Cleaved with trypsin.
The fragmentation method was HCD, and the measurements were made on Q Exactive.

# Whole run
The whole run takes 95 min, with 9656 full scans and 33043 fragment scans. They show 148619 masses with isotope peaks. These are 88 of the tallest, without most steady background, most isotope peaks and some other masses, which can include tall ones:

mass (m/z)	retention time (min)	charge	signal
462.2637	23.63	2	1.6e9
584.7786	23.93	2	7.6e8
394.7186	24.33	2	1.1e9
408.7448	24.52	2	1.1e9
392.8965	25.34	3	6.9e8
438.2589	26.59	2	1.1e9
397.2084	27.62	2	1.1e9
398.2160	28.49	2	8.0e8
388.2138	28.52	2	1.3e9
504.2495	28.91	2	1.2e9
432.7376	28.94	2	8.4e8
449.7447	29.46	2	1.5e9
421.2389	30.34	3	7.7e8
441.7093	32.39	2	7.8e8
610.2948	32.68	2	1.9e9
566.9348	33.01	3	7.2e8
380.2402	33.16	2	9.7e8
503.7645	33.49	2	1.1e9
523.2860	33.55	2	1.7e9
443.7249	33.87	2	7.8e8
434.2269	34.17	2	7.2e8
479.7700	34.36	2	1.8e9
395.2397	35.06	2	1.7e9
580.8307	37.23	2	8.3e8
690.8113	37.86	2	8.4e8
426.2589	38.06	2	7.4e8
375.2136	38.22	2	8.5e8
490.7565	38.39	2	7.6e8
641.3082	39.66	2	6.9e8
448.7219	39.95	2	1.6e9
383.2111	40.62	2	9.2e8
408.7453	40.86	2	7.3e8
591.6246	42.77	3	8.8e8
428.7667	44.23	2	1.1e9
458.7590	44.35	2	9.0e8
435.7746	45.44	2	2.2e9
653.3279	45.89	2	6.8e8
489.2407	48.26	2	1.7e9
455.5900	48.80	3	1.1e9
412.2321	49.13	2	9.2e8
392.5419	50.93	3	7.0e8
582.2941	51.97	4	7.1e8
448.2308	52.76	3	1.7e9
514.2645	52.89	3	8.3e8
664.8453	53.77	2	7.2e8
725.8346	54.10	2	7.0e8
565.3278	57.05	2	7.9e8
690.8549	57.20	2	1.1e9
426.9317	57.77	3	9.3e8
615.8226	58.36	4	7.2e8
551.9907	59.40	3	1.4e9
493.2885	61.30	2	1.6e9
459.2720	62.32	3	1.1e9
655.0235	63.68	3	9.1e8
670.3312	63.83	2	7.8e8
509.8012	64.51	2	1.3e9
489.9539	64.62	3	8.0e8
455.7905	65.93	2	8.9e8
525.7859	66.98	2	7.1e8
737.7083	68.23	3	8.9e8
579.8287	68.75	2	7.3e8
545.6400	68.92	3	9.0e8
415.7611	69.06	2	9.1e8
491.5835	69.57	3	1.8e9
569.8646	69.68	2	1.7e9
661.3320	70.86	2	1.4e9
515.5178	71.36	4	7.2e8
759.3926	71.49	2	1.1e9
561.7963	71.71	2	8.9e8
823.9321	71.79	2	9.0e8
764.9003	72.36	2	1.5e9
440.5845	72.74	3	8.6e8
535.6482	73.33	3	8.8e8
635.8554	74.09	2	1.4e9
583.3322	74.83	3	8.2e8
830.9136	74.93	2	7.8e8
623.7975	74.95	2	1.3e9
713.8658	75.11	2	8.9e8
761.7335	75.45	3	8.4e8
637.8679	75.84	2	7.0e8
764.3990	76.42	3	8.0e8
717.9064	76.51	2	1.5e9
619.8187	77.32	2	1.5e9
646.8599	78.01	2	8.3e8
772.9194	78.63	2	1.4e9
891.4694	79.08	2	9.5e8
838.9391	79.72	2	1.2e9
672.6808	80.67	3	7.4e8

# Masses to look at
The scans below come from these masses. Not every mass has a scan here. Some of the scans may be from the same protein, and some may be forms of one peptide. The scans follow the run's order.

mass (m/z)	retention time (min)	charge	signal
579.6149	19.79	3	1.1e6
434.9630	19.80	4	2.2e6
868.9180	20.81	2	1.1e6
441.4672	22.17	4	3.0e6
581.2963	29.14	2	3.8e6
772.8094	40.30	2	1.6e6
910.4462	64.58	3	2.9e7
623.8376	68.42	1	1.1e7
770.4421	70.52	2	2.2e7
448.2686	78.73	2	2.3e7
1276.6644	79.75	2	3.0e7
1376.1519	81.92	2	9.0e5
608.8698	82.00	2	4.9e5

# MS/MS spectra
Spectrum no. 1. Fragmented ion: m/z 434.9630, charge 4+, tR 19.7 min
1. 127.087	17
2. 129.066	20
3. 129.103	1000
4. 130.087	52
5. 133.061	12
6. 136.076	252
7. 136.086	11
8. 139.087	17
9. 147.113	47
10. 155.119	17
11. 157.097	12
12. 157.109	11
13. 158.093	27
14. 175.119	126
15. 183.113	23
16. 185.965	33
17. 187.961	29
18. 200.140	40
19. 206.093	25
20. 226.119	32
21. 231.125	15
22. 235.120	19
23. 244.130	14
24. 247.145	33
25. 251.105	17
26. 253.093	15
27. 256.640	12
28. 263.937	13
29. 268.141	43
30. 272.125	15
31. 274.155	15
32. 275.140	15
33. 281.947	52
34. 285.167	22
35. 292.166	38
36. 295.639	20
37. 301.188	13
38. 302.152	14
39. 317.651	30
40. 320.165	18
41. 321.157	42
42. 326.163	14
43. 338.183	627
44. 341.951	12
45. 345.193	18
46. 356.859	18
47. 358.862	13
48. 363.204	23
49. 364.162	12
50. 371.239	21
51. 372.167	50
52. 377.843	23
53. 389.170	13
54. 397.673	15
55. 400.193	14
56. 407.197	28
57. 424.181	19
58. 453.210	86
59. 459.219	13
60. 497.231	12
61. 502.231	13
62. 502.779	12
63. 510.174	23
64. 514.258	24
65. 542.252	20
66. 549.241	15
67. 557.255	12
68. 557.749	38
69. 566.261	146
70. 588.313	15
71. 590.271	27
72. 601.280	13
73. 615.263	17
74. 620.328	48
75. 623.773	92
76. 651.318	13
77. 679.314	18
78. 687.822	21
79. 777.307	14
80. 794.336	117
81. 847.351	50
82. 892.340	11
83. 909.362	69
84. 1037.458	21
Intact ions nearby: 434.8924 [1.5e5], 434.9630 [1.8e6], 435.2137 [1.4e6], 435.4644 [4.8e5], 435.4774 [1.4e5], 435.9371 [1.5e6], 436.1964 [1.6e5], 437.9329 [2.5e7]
Interpreted peaks: y1 +R (175.12), y2 +Y (338.18), y3 +D (453.21), y4 +H (590.27), y4²⁺ (295.64), y6 +PC(+57.02) (847.35), y6²⁺ (424.18), y7²⁺ +R (502.23), y8²⁺ +Q (566.26), y8³⁺ (377.84), y9²⁺ +D (623.77), y10²⁺ +K (687.82), b2 +AK (200.14), b3 +Y (363.20), y1-H2O (157.11), y1-NH3 (158.09), y2-NH3 (321.16), y8-H2O²⁺ (557.26), y8-NH3²⁺ (557.75), y9-NH3²⁺ (615.26), y10-NH3²⁺ (679.31), b2-NH3 (183.11), b3-H2O (345.19), b5-H2O (588.31), internal KD (244.13), internal HD (253.09), internal QR (285.17), internal KY (292.17), internal DQR (400.19), internal YKD (407.20), internal PC(+57.02)HD (510.17), internal QRPC(+57.02) (542.25), imm(Y) (136.08)
Potential peptides:
1. AKYKDQRPC(+57.02)HDYR 0.99

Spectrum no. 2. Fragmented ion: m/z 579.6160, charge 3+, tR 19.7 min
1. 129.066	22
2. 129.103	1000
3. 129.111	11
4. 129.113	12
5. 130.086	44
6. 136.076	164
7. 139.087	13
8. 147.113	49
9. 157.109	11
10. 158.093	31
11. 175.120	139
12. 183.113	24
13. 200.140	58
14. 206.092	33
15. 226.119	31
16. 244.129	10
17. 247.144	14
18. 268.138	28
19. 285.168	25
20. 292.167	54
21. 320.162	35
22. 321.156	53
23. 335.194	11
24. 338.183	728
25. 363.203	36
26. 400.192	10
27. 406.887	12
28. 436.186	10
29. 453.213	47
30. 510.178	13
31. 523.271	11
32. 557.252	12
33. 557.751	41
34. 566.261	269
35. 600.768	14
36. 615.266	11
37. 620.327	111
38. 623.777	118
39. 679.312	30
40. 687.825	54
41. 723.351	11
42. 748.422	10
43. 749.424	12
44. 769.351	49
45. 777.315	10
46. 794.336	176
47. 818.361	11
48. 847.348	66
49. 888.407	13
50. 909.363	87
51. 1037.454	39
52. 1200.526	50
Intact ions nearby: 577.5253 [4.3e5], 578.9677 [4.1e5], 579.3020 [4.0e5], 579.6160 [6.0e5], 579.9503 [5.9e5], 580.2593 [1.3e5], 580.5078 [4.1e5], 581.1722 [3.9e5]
The same neutral mass as scan 1, in a different charge state and at about the same time. The peaks in common include that scan's b3, y1, y2, y3, y6, y8²⁺, y9²⁺ and y10²⁺.
Interpreted peaks: y1 +R (175.12), y2 +Y (338.18), y3 +D (453.21), y6 +PC(+57.02)H (847.35), y8²⁺ +QR (566.26), y9²⁺ +D (623.78), y10²⁺ +K (687.83), y11²⁺ +Y (769.35), b2 +AK (200.14), b3 +Y (363.20), y1-H2O (157.11), y1-NH3 (158.09), y2-NH3 (321.16), y3-NH3 (436.19), y8-H2O²⁺ (557.25), y8-NH3²⁺ (557.75), y9-NH3²⁺ (615.27), y10-NH3²⁺ (679.31), b2-NH3 (183.11), internal KD (244.13), internal QR (285.17), internal KY (292.17), internal DQR (400.19), internal PC(+57.02)HD (510.18), imm(R) (129.11), imm(Y) (136.08)
Potential peptides:
1. AKYKDQRPC(+57.02)HDYR 0.99

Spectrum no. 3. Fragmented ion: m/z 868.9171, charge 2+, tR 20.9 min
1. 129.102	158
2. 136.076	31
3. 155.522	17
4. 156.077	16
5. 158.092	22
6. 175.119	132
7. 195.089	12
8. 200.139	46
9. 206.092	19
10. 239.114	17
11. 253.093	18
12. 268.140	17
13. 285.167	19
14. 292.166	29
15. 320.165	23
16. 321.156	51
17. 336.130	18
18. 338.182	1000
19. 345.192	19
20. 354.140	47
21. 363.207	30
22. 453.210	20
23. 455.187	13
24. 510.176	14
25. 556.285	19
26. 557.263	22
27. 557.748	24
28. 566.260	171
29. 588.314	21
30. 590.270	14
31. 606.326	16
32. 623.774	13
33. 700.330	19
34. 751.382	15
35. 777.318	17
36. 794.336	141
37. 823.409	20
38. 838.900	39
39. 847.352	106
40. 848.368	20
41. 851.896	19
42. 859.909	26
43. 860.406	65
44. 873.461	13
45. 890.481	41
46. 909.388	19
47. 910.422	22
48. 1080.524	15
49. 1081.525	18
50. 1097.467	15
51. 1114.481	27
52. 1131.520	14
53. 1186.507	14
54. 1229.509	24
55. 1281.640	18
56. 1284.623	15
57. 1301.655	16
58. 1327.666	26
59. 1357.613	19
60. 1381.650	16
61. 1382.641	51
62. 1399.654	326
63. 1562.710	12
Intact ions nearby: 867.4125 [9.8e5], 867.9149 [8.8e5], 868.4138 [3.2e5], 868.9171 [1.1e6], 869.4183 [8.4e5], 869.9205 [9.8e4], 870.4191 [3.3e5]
The same neutral mass as scan 1, in a different charge state. The peaks in common include scan 1's b3, y1, y2, y3, y4, y6, y8²⁺ and y9²⁺.
Interpreted peaks: y1 +R (175.12), y2 +Y (338.18), y3 +D (453.21), y4 +H (590.27), y6 +PC(+57.02) (847.35), y8 +QR (1131.52), y8²⁺ (566.26), y9²⁺ +D (623.77), b2 +AK (200.14), b3 +Y (363.21), b5 +KD (606.33), b7 +QR (890.48), b10 +PC(+57.02)H (1284.62), b11 +D (1399.65), b11²⁺ (700.33), b12 +Y (1562.71), y1-NH3 (158.09), y2-NH3 (321.16), y8-NH3 (1114.48), y8-NH3²⁺ (557.75), y9-NH3 (1229.51), y10-NH3 (1357.61), b3-H2O (345.19), b5-H2O (588.31), b7-NH3 (873.46), b11-H2O (1381.65), parent-H2O²⁺ (859.91), parent-NH3²⁺ (860.41), internal HD (253.09), internal QR (285.17), internal KY (292.17), internal PC(+57.02)HD (510.18), imm(Y) (136.08)
Potential peptides:
1. AKYKDQRPC(+57.02)HDYR 0.99

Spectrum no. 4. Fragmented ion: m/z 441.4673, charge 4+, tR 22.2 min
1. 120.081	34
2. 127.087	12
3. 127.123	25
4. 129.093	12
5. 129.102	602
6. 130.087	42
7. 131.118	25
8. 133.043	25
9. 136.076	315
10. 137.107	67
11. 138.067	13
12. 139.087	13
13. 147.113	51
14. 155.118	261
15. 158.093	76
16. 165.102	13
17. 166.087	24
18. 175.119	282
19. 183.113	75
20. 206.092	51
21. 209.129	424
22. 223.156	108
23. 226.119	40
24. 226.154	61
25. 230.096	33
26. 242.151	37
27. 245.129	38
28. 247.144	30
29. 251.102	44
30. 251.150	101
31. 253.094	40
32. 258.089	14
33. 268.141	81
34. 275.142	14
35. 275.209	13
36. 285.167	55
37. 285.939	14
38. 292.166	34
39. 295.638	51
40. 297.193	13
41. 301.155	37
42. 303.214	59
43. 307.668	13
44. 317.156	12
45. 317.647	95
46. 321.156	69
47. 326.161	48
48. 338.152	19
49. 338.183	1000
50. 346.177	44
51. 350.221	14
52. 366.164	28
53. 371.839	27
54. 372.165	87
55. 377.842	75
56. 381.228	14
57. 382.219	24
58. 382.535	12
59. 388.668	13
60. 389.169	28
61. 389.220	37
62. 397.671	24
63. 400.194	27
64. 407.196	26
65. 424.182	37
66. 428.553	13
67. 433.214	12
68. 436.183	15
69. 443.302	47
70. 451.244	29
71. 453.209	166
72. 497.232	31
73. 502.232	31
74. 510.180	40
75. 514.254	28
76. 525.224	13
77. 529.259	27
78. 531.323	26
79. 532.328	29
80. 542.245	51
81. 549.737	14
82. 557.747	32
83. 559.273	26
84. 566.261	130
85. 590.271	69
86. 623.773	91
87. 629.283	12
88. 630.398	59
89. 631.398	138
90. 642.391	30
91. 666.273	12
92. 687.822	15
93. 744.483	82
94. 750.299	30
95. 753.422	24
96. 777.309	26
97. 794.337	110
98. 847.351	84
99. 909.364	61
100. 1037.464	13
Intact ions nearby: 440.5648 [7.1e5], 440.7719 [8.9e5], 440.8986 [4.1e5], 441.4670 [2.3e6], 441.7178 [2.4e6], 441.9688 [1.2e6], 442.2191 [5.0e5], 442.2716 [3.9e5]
Against scan 2, the neutral mass is about 26.01 Da heavier. Recurring here: that scan's y1, y2, y3, y6, y8²⁺, y9²⁺ and y10²⁺. Moved by the same mass: scan 2's b2 to 226.15, b3 to 389.22.
Interpreted peaks: y1 +R (175.12), y2 +Y (338.18), y3 +D (453.21), y4 +H (590.27), y4²⁺ (295.64), y5 +C(+57.02) (750.30), y6 +P (847.35), y6²⁺ (424.18), y7²⁺ +R (502.23), y8²⁺ +Q (566.26), y8³⁺ (377.84), y9²⁺ +D (623.77), y10²⁺ +K (687.82), b2 +(+26.02)-AK (226.15), b3 +Y (389.22), y1-NH3 (158.09), y2-NH3 (321.16), y3-NH3 (436.18), y8-NH3²⁺ (557.75), b2-NH3 (209.13), b5-H2O²⁺ (307.67), internal PC(+57.02)-CO (230.10), internal HD (253.09), internal PC(+57.02) (258.09), internal QR (285.17), internal KY (292.17), internal QRP (382.22), internal DQR (400.19), internal YKD (407.20), internal PC(+57.02)HD (510.18), imm(C(cam)) (133.04), imm(Y) (136.08)
Potential peptides:
1. (+26.02)-AKYKDQRPC(+57.02)HDYR 0.80

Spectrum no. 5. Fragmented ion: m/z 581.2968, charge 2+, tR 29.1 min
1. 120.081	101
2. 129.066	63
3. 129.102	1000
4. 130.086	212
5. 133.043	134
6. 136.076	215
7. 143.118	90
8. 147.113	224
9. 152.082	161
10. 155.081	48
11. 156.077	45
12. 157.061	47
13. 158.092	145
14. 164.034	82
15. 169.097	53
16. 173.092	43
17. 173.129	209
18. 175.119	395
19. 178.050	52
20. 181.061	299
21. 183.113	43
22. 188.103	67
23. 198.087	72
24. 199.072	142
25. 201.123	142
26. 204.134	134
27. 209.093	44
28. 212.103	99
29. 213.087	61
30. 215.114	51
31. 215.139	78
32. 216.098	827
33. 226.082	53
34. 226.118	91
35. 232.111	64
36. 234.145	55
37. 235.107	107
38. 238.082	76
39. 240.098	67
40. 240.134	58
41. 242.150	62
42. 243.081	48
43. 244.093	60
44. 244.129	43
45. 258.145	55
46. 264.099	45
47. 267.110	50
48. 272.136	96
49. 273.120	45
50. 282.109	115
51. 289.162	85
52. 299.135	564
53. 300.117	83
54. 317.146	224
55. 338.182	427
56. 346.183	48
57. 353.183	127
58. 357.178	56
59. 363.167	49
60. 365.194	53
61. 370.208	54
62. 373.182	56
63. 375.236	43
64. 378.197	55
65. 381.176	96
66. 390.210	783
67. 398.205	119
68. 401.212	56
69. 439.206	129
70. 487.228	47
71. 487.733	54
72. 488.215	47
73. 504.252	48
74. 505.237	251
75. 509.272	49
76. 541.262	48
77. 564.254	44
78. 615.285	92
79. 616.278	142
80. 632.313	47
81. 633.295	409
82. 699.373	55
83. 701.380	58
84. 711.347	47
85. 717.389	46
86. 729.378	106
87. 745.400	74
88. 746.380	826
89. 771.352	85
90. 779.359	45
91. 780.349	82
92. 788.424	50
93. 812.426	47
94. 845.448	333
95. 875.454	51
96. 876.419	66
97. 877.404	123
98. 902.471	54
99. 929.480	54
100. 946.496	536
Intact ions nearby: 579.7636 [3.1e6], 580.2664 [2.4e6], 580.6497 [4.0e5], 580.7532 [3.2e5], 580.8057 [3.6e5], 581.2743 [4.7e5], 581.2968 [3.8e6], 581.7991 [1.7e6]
Interpreted peaks: y1 +R (175.12), y3 +GG (289.16), y4 +T (390.21), y5 +N(+0.98) (505.24), y6 +Q (633.30), y7 +L (746.38), y8 +V (845.45), y9 +T (946.50), b2 +SQ (216.10), b3 +T (317.15), y1-NH3 (158.09), y2-NH3 (215.11), y3-NH3 (272.14), y4-NH3 (373.18), y5-H2O (487.23), y5-NH3 (488.22), y6-H2O (615.29), b2-H2O (198.09), b2-NH3 (199.07), b3-H2O (299.14), b3-NH3 (300.12), b4-H2O (398.21), a2 (188.10), internal TV-CO (173.13), internal TV-H2O (183.11), internal TV (201.12), internal LQ (242.15), internal QN(+0.98) (244.09), internal LQN(+0.98) (357.18)
Potential peptides:
1. SQTVLQN(+0.98)TGGR 0.98

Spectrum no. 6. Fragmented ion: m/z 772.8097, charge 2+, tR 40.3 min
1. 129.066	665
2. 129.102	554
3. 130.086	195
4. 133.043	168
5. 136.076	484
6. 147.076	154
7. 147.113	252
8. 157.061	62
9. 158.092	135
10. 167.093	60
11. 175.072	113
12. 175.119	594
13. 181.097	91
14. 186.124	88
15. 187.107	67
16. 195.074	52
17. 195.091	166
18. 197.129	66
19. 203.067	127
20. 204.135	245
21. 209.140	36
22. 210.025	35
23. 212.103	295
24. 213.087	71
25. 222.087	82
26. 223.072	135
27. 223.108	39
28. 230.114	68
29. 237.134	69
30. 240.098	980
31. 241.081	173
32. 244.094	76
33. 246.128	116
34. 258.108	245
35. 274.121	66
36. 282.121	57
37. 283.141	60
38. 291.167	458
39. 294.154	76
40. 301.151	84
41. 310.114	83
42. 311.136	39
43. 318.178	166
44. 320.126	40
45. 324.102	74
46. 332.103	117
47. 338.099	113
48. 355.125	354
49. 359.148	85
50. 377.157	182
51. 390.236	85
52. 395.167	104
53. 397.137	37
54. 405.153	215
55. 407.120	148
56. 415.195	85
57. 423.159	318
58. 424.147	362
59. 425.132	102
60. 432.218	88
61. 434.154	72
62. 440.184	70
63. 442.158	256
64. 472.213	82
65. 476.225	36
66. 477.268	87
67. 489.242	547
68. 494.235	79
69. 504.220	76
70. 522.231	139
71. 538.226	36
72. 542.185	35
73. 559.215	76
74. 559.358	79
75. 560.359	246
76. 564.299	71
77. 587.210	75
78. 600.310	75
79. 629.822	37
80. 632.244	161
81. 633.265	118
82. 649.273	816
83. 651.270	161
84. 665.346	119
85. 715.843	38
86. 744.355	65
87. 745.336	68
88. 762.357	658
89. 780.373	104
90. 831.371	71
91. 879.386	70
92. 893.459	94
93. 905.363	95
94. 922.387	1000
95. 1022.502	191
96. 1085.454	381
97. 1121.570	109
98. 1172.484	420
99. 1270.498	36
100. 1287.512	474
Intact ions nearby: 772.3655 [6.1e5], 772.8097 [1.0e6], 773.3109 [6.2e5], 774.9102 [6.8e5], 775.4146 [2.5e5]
Interpreted peaks: y1 +R (175.12), y4 +ANE (489.24), y5 +C(+57.02) (649.27), y6 +L (762.36), y7 +C(+57.02) (922.39), y8 +Y (1085.45), y9 +S (1172.48), y10 +D (1287.51), b2 +EQ (258.11), y1-NH3 (158.09), y4-NH3 (472.21), y5-NH3 (632.24), y6-NH3 (745.34), y7-NH3 (905.36), b2-H2O (240.10), b2-NH3 (241.08), b3-H2O (355.13), b4-H2O (442.16), a2 (230.11), internal DS-CO (175.07), internal DS (203.07), internal QD (244.09), internal C(+57.02)L-CO (246.13), internal C(+57.02)L (274.12), internal YC(+57.02) (324.10), internal C(+57.02)LC(+57.02) (434.15), imm(C(cam)) (133.04), imm(Y) (136.08)
Potential peptides:
1. EQDSYC(+57.02)LC(+57.02)ANER 0.99

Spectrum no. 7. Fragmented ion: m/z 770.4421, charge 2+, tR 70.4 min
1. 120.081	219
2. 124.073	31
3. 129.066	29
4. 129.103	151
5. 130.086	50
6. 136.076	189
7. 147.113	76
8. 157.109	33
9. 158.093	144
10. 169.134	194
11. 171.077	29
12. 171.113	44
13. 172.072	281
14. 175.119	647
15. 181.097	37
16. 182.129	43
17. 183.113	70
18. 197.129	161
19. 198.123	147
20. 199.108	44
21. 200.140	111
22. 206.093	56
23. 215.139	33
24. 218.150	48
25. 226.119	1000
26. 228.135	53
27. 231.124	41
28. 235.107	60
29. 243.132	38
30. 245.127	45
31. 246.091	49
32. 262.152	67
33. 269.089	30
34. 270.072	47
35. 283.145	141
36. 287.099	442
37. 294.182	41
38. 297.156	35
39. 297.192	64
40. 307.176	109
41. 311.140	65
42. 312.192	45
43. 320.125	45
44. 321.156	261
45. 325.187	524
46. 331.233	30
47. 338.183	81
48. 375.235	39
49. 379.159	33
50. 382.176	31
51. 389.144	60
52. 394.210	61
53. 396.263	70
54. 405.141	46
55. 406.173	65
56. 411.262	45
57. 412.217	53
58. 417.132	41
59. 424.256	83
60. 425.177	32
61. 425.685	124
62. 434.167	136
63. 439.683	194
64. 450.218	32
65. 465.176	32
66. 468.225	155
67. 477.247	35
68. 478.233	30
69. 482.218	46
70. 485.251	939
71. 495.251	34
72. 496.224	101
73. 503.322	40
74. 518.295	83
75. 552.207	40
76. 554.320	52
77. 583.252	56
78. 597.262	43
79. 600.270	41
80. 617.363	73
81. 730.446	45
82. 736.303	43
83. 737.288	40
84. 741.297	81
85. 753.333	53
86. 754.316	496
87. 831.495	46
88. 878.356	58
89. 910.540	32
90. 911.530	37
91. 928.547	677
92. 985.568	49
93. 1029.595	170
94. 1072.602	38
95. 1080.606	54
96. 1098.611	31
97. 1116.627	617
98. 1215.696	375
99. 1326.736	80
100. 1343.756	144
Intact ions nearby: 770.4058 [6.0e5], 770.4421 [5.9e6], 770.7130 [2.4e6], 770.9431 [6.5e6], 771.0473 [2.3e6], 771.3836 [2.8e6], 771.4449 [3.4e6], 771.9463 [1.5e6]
Interpreted peaks: y1 +R (175.12), y2 +S (262.15), y3 +I (375.24), y4 +E(+14.02) (518.30), y5 +V (617.36), y6 +L (730.45), y7 +T (831.50), y8 +P (928.55), y9 +T (1029.60), y10 +S (1116.63), y11 +V (1215.70), y12 +Q (1343.76), b2 +VP (197.13), b3 +Q (325.19), b4 +V (424.26), y1-H2O (157.11), y1-NH3 (158.09), y2-NH3 (245.13), y8-H2O (910.54), y10-H2O (1098.61), y12-NH3 (1326.74), b3-H2O (307.18), a2 (169.13), a3 (297.19), a4 (396.26), internal PTL-H2O (294.18), internal PTL (312.19), internal PTLV (411.26), internal PQVS (412.22), internal PTLVE(+14.02) (554.32)
Potential peptides:
1. VPQVSTPTLVE(+14.02)ISR 0.90

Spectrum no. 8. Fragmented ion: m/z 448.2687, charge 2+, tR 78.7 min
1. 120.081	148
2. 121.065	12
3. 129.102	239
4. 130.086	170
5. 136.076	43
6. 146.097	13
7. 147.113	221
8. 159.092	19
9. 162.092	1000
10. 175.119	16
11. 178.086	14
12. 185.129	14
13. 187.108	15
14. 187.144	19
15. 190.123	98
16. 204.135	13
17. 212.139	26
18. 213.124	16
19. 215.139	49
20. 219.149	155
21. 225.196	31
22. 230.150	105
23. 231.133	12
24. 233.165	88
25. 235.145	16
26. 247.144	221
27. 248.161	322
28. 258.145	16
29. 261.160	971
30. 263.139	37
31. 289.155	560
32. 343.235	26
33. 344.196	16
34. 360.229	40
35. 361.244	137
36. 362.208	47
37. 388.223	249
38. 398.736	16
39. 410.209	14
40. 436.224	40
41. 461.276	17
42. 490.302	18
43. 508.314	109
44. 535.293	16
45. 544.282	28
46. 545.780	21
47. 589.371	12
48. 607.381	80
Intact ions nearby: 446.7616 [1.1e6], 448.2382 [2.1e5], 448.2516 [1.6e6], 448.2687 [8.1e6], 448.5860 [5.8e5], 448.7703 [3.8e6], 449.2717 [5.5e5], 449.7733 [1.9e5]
Interpreted peaks: y1 +K (147.11), y2 +T (248.16), y3 +L (361.24), y4 +F (508.31), y5 +V (607.38), b2 +(+26.02)-VY (289.16), b3 +V (388.22), b4 +F (535.29), y1-H2O (129.10), y1-NH3 (130.09), y2-H2O (230.15), y2-NH3 (231.13), y3-H2O (343.24), y4-H2O (490.30), y5-H2O (589.37), a2 (261.16), a3 (360.23), internal LT-CO (187.14), internal LT (215.14), internal VF-CO (219.15), internal YV-CO (235.15), internal VF (247.14), internal YV (263.14), internal FLT-H2O (344.20), internal FLT (362.21), internal YVF (410.21), internal VFLT (461.28), imm(F) (120.08), imm(Y) (136.08)
Potential peptides:
1. (+26.02)-VYVFLTK 0.85

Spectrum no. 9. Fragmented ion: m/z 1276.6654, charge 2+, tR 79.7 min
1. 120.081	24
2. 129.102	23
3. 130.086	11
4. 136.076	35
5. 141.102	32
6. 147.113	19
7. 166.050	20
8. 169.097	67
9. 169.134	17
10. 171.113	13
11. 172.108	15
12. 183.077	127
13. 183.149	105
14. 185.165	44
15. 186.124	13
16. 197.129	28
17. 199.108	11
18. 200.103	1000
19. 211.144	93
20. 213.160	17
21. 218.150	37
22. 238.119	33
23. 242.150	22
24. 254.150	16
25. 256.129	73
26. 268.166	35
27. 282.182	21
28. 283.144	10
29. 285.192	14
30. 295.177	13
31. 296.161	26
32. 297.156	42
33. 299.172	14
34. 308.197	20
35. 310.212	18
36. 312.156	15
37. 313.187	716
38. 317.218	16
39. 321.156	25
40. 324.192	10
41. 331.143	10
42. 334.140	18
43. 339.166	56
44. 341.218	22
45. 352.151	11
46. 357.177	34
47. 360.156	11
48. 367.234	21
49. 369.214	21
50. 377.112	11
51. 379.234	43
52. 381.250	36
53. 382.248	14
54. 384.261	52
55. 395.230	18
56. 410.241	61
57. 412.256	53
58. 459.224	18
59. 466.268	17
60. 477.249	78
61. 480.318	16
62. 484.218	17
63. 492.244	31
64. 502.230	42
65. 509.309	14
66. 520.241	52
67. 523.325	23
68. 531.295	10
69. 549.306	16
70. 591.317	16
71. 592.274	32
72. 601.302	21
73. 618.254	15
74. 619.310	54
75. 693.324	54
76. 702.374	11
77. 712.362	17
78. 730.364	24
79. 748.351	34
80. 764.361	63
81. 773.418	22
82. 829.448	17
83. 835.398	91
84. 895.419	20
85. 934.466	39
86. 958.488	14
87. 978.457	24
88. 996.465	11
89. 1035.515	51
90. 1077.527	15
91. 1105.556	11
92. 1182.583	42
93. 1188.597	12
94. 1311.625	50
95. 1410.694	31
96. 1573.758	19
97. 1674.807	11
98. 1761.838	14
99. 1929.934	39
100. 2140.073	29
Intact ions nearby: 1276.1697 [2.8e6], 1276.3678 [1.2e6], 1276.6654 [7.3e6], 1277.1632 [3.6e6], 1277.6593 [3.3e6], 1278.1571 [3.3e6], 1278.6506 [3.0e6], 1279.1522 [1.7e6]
Interpreted peaks: y1 +K (147.11), y2 +A (218.15), y3 +V (317.22), y4 +C(+57.02) (477.25), y5 +D (592.27), y6 +T (693.32), y7 +A (764.36), y8 +A (835.40), y9 +V (934.47), y10 +T (1035.52), y11 +F (1182.58), y12 +E (1311.63), y13 +V (1410.69), y14 +Y (1573.76), y15 +T (1674.81), y16 +S (1761.84), y18 +PA (1929.93), y20 +PL (2140.07), b2 +AQ (200.10), b3 +L (313.19), b4 +V (412.26), b5 +P (509.31), y1-H2O (129.10), y1-NH3 (130.09), b2-NH3 (183.08), b3-H2O (295.18), b3-NH3 (296.16), b4-NH3 (395.23), a2 (172.11), a3 (285.19), a4 (384.26), internal PA-CO (141.10), internal PA (169.10), internal VP-CO (169.13), internal VA (171.11), internal PL-CO (183.15), internal LV-CO (185.17), internal VP (197.13), internal PL (211.14), internal LV (213.16), internal PAS-H2O (238.12), internal QL (242.15), internal PAS (256.13), internal LPA (282.18), internal PLP (308.20), internal LVP (310.21), internal C(+57.02)VA (331.14), internal STY-H2O (334.14), internal QLV (341.22), internal STY (352.15), internal PAST (357.18), internal LPAS (369.21), internal TDC(+57.02) (377.11), internal PLPA (379.23), internal PLPAS (466.27), internal PASTY (520.24), internal PASTYV (619.31), imm(F) (120.08), imm(Y) (136.08)
Potential peptides:
1. AQLVPLPASTYVEFTVAATDC(+57.02)VAK as its M+1 isotope 0.99

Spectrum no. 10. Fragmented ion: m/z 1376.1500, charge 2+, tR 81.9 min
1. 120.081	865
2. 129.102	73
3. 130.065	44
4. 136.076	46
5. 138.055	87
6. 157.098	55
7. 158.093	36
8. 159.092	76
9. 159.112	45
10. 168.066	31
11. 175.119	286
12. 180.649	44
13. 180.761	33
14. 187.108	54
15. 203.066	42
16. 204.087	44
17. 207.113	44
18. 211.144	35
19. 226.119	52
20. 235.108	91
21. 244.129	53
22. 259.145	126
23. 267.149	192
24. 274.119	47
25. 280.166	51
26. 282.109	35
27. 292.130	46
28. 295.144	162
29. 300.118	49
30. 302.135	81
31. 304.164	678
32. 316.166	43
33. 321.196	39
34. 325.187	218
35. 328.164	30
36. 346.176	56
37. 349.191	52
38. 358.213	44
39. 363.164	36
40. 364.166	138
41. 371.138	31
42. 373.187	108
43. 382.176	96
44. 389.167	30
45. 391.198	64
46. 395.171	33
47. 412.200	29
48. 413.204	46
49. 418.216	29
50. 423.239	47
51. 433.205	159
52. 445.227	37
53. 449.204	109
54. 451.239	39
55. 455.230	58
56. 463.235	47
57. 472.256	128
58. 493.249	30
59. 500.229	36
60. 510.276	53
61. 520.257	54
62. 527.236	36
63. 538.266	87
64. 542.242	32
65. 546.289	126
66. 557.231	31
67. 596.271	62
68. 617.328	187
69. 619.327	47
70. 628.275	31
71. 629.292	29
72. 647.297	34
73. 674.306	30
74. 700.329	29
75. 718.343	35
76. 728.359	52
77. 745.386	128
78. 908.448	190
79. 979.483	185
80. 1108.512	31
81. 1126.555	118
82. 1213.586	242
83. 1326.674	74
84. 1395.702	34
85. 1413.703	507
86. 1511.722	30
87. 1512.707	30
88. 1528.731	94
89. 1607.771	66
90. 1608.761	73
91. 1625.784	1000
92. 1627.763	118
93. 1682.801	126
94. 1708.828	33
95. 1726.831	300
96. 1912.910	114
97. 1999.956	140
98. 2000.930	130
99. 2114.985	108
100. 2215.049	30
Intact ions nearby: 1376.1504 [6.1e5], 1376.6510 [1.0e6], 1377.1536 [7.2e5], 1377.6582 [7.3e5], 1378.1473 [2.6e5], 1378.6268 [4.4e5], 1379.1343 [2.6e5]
Interpreted peaks: y1 +R (175.12), y3 +EE (433.21), y4 +L (546.29), y5 +A (617.33), y6 +Q (745.39), y7 +Y (908.45), y8 +A (979.48), y9 +F (1126.56), y10 +S (1213.59), y11 +L (1326.67), y12 +S (1413.70), y13 +D (1528.73), y14 +P (1625.78), y15 +T (1726.83), y16 +W (1912.91), y17 +S (1999.96), y18 +D (2114.99), b2 +GV (157.10), b3 +F (304.16), b4 +F (451.24), b5 +S (538.27), y1-NH3 (158.09), y6-NH3 (728.36), y12-H2O (1395.70), y14-H2O (1607.77), y14-NH3 (1608.76), y15-H2O (1708.83), b5-H2O (520.26), b6-H2O (619.33), b10-H2O (1108.51), a2 (129.10), a4 (423.24), internal SV-CO (159.11), internal SV (187.11), internal DS (203.07), internal FS-CO (207.11), internal FS (235.11), internal FF-CO (267.15), internal SW (274.12), internal PDS-H2O (282.11), internal YQ (292.13), internal FF (295.14), internal PDS (300.12), internal SVD (302.14), internal AYQ (363.16), internal FFS-H2O (364.17), internal FFS (382.18), internal SVDS (389.17), internal PDSL (413.20), internal FSVD (449.20), imm(F) (120.08), imm(Y) (136.08), imm(W) (159.09)
Potential peptides:
1. GVFFSVDSWTPDSLSFAYQALEER 0.99

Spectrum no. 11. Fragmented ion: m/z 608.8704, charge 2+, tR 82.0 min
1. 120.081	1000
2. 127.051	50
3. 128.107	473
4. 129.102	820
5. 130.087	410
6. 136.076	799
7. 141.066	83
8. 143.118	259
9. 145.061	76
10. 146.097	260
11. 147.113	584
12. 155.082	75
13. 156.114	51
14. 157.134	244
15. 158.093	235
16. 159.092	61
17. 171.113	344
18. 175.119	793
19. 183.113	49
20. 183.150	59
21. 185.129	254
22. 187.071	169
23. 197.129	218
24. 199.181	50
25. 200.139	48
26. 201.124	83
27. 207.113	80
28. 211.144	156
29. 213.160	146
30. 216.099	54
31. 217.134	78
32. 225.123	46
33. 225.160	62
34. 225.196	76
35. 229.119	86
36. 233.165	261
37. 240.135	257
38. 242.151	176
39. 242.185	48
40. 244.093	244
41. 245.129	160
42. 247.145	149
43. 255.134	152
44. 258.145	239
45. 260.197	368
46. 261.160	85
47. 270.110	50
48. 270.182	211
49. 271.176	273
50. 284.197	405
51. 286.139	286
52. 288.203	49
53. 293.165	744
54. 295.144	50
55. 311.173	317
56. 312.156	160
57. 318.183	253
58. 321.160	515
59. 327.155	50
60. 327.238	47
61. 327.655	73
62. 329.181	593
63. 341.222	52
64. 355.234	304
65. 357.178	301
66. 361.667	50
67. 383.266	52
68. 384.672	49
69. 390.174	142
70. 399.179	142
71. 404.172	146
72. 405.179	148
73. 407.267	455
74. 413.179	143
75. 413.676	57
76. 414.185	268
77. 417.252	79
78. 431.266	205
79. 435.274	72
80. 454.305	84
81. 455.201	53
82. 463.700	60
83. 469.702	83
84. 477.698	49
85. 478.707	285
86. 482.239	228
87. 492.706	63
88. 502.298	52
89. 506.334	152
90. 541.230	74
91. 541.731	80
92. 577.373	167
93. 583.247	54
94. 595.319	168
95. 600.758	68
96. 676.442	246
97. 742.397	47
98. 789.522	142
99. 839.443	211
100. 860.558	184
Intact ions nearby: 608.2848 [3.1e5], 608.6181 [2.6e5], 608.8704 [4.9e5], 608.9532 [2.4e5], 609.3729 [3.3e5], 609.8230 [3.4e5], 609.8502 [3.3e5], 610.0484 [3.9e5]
Interpreted peaks: y1 +K (147.11), y2 +L (260.20), y3 +F (407.27), y4 +V (506.33), y5 +A (577.37), y6 +V (676.44), y7 +I (789.52), y8 +A (860.56), b2 +AD (187.07), b3 +G (244.09), b4 +L (357.18), y1-H2O (129.10), y1-NH3 (130.09), y2-H2O (242.19), a3 (216.10), a4 (329.18), internal GLA (242.15), internal VAV (270.18), internal AIV (284.20), internal DGL (286.14), internal AVF (318.18), internal GLAI (355.23), internal IVAV (383.27), internal VAVF (417.25), internal AVFL (431.27), imm(F) (120.08)
Potential peptides:
1. ADGLAIVAVFLK 0.99

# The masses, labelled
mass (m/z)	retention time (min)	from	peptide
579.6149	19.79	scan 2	AKYKDQRPC(+57.02)HDYR
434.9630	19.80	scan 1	AKYKDQRPC(+57.02)HDYR
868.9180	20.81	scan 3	AKYKDQRPC(+57.02)HDYR
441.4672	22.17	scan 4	(+26.02)-AKYKDQRPC(+57.02)HDYR (uncertain)
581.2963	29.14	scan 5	SQTVLQN(+0.98)TGGR
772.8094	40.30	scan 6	EQDSYC(+57.02)LC(+57.02)ANER
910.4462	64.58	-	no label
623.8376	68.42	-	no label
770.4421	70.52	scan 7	VPQVSTPTLVE(+14.02)ISR
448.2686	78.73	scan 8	(+26.02)-VYVFLTK
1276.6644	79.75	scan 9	AQLVPLPASTYVEFTVAATDC(+57.02)VAK as its M+1 isotope
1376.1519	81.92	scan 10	GVFFSVDSWTPDSLSFAYQALEER
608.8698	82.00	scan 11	ADGLAIVAVFLK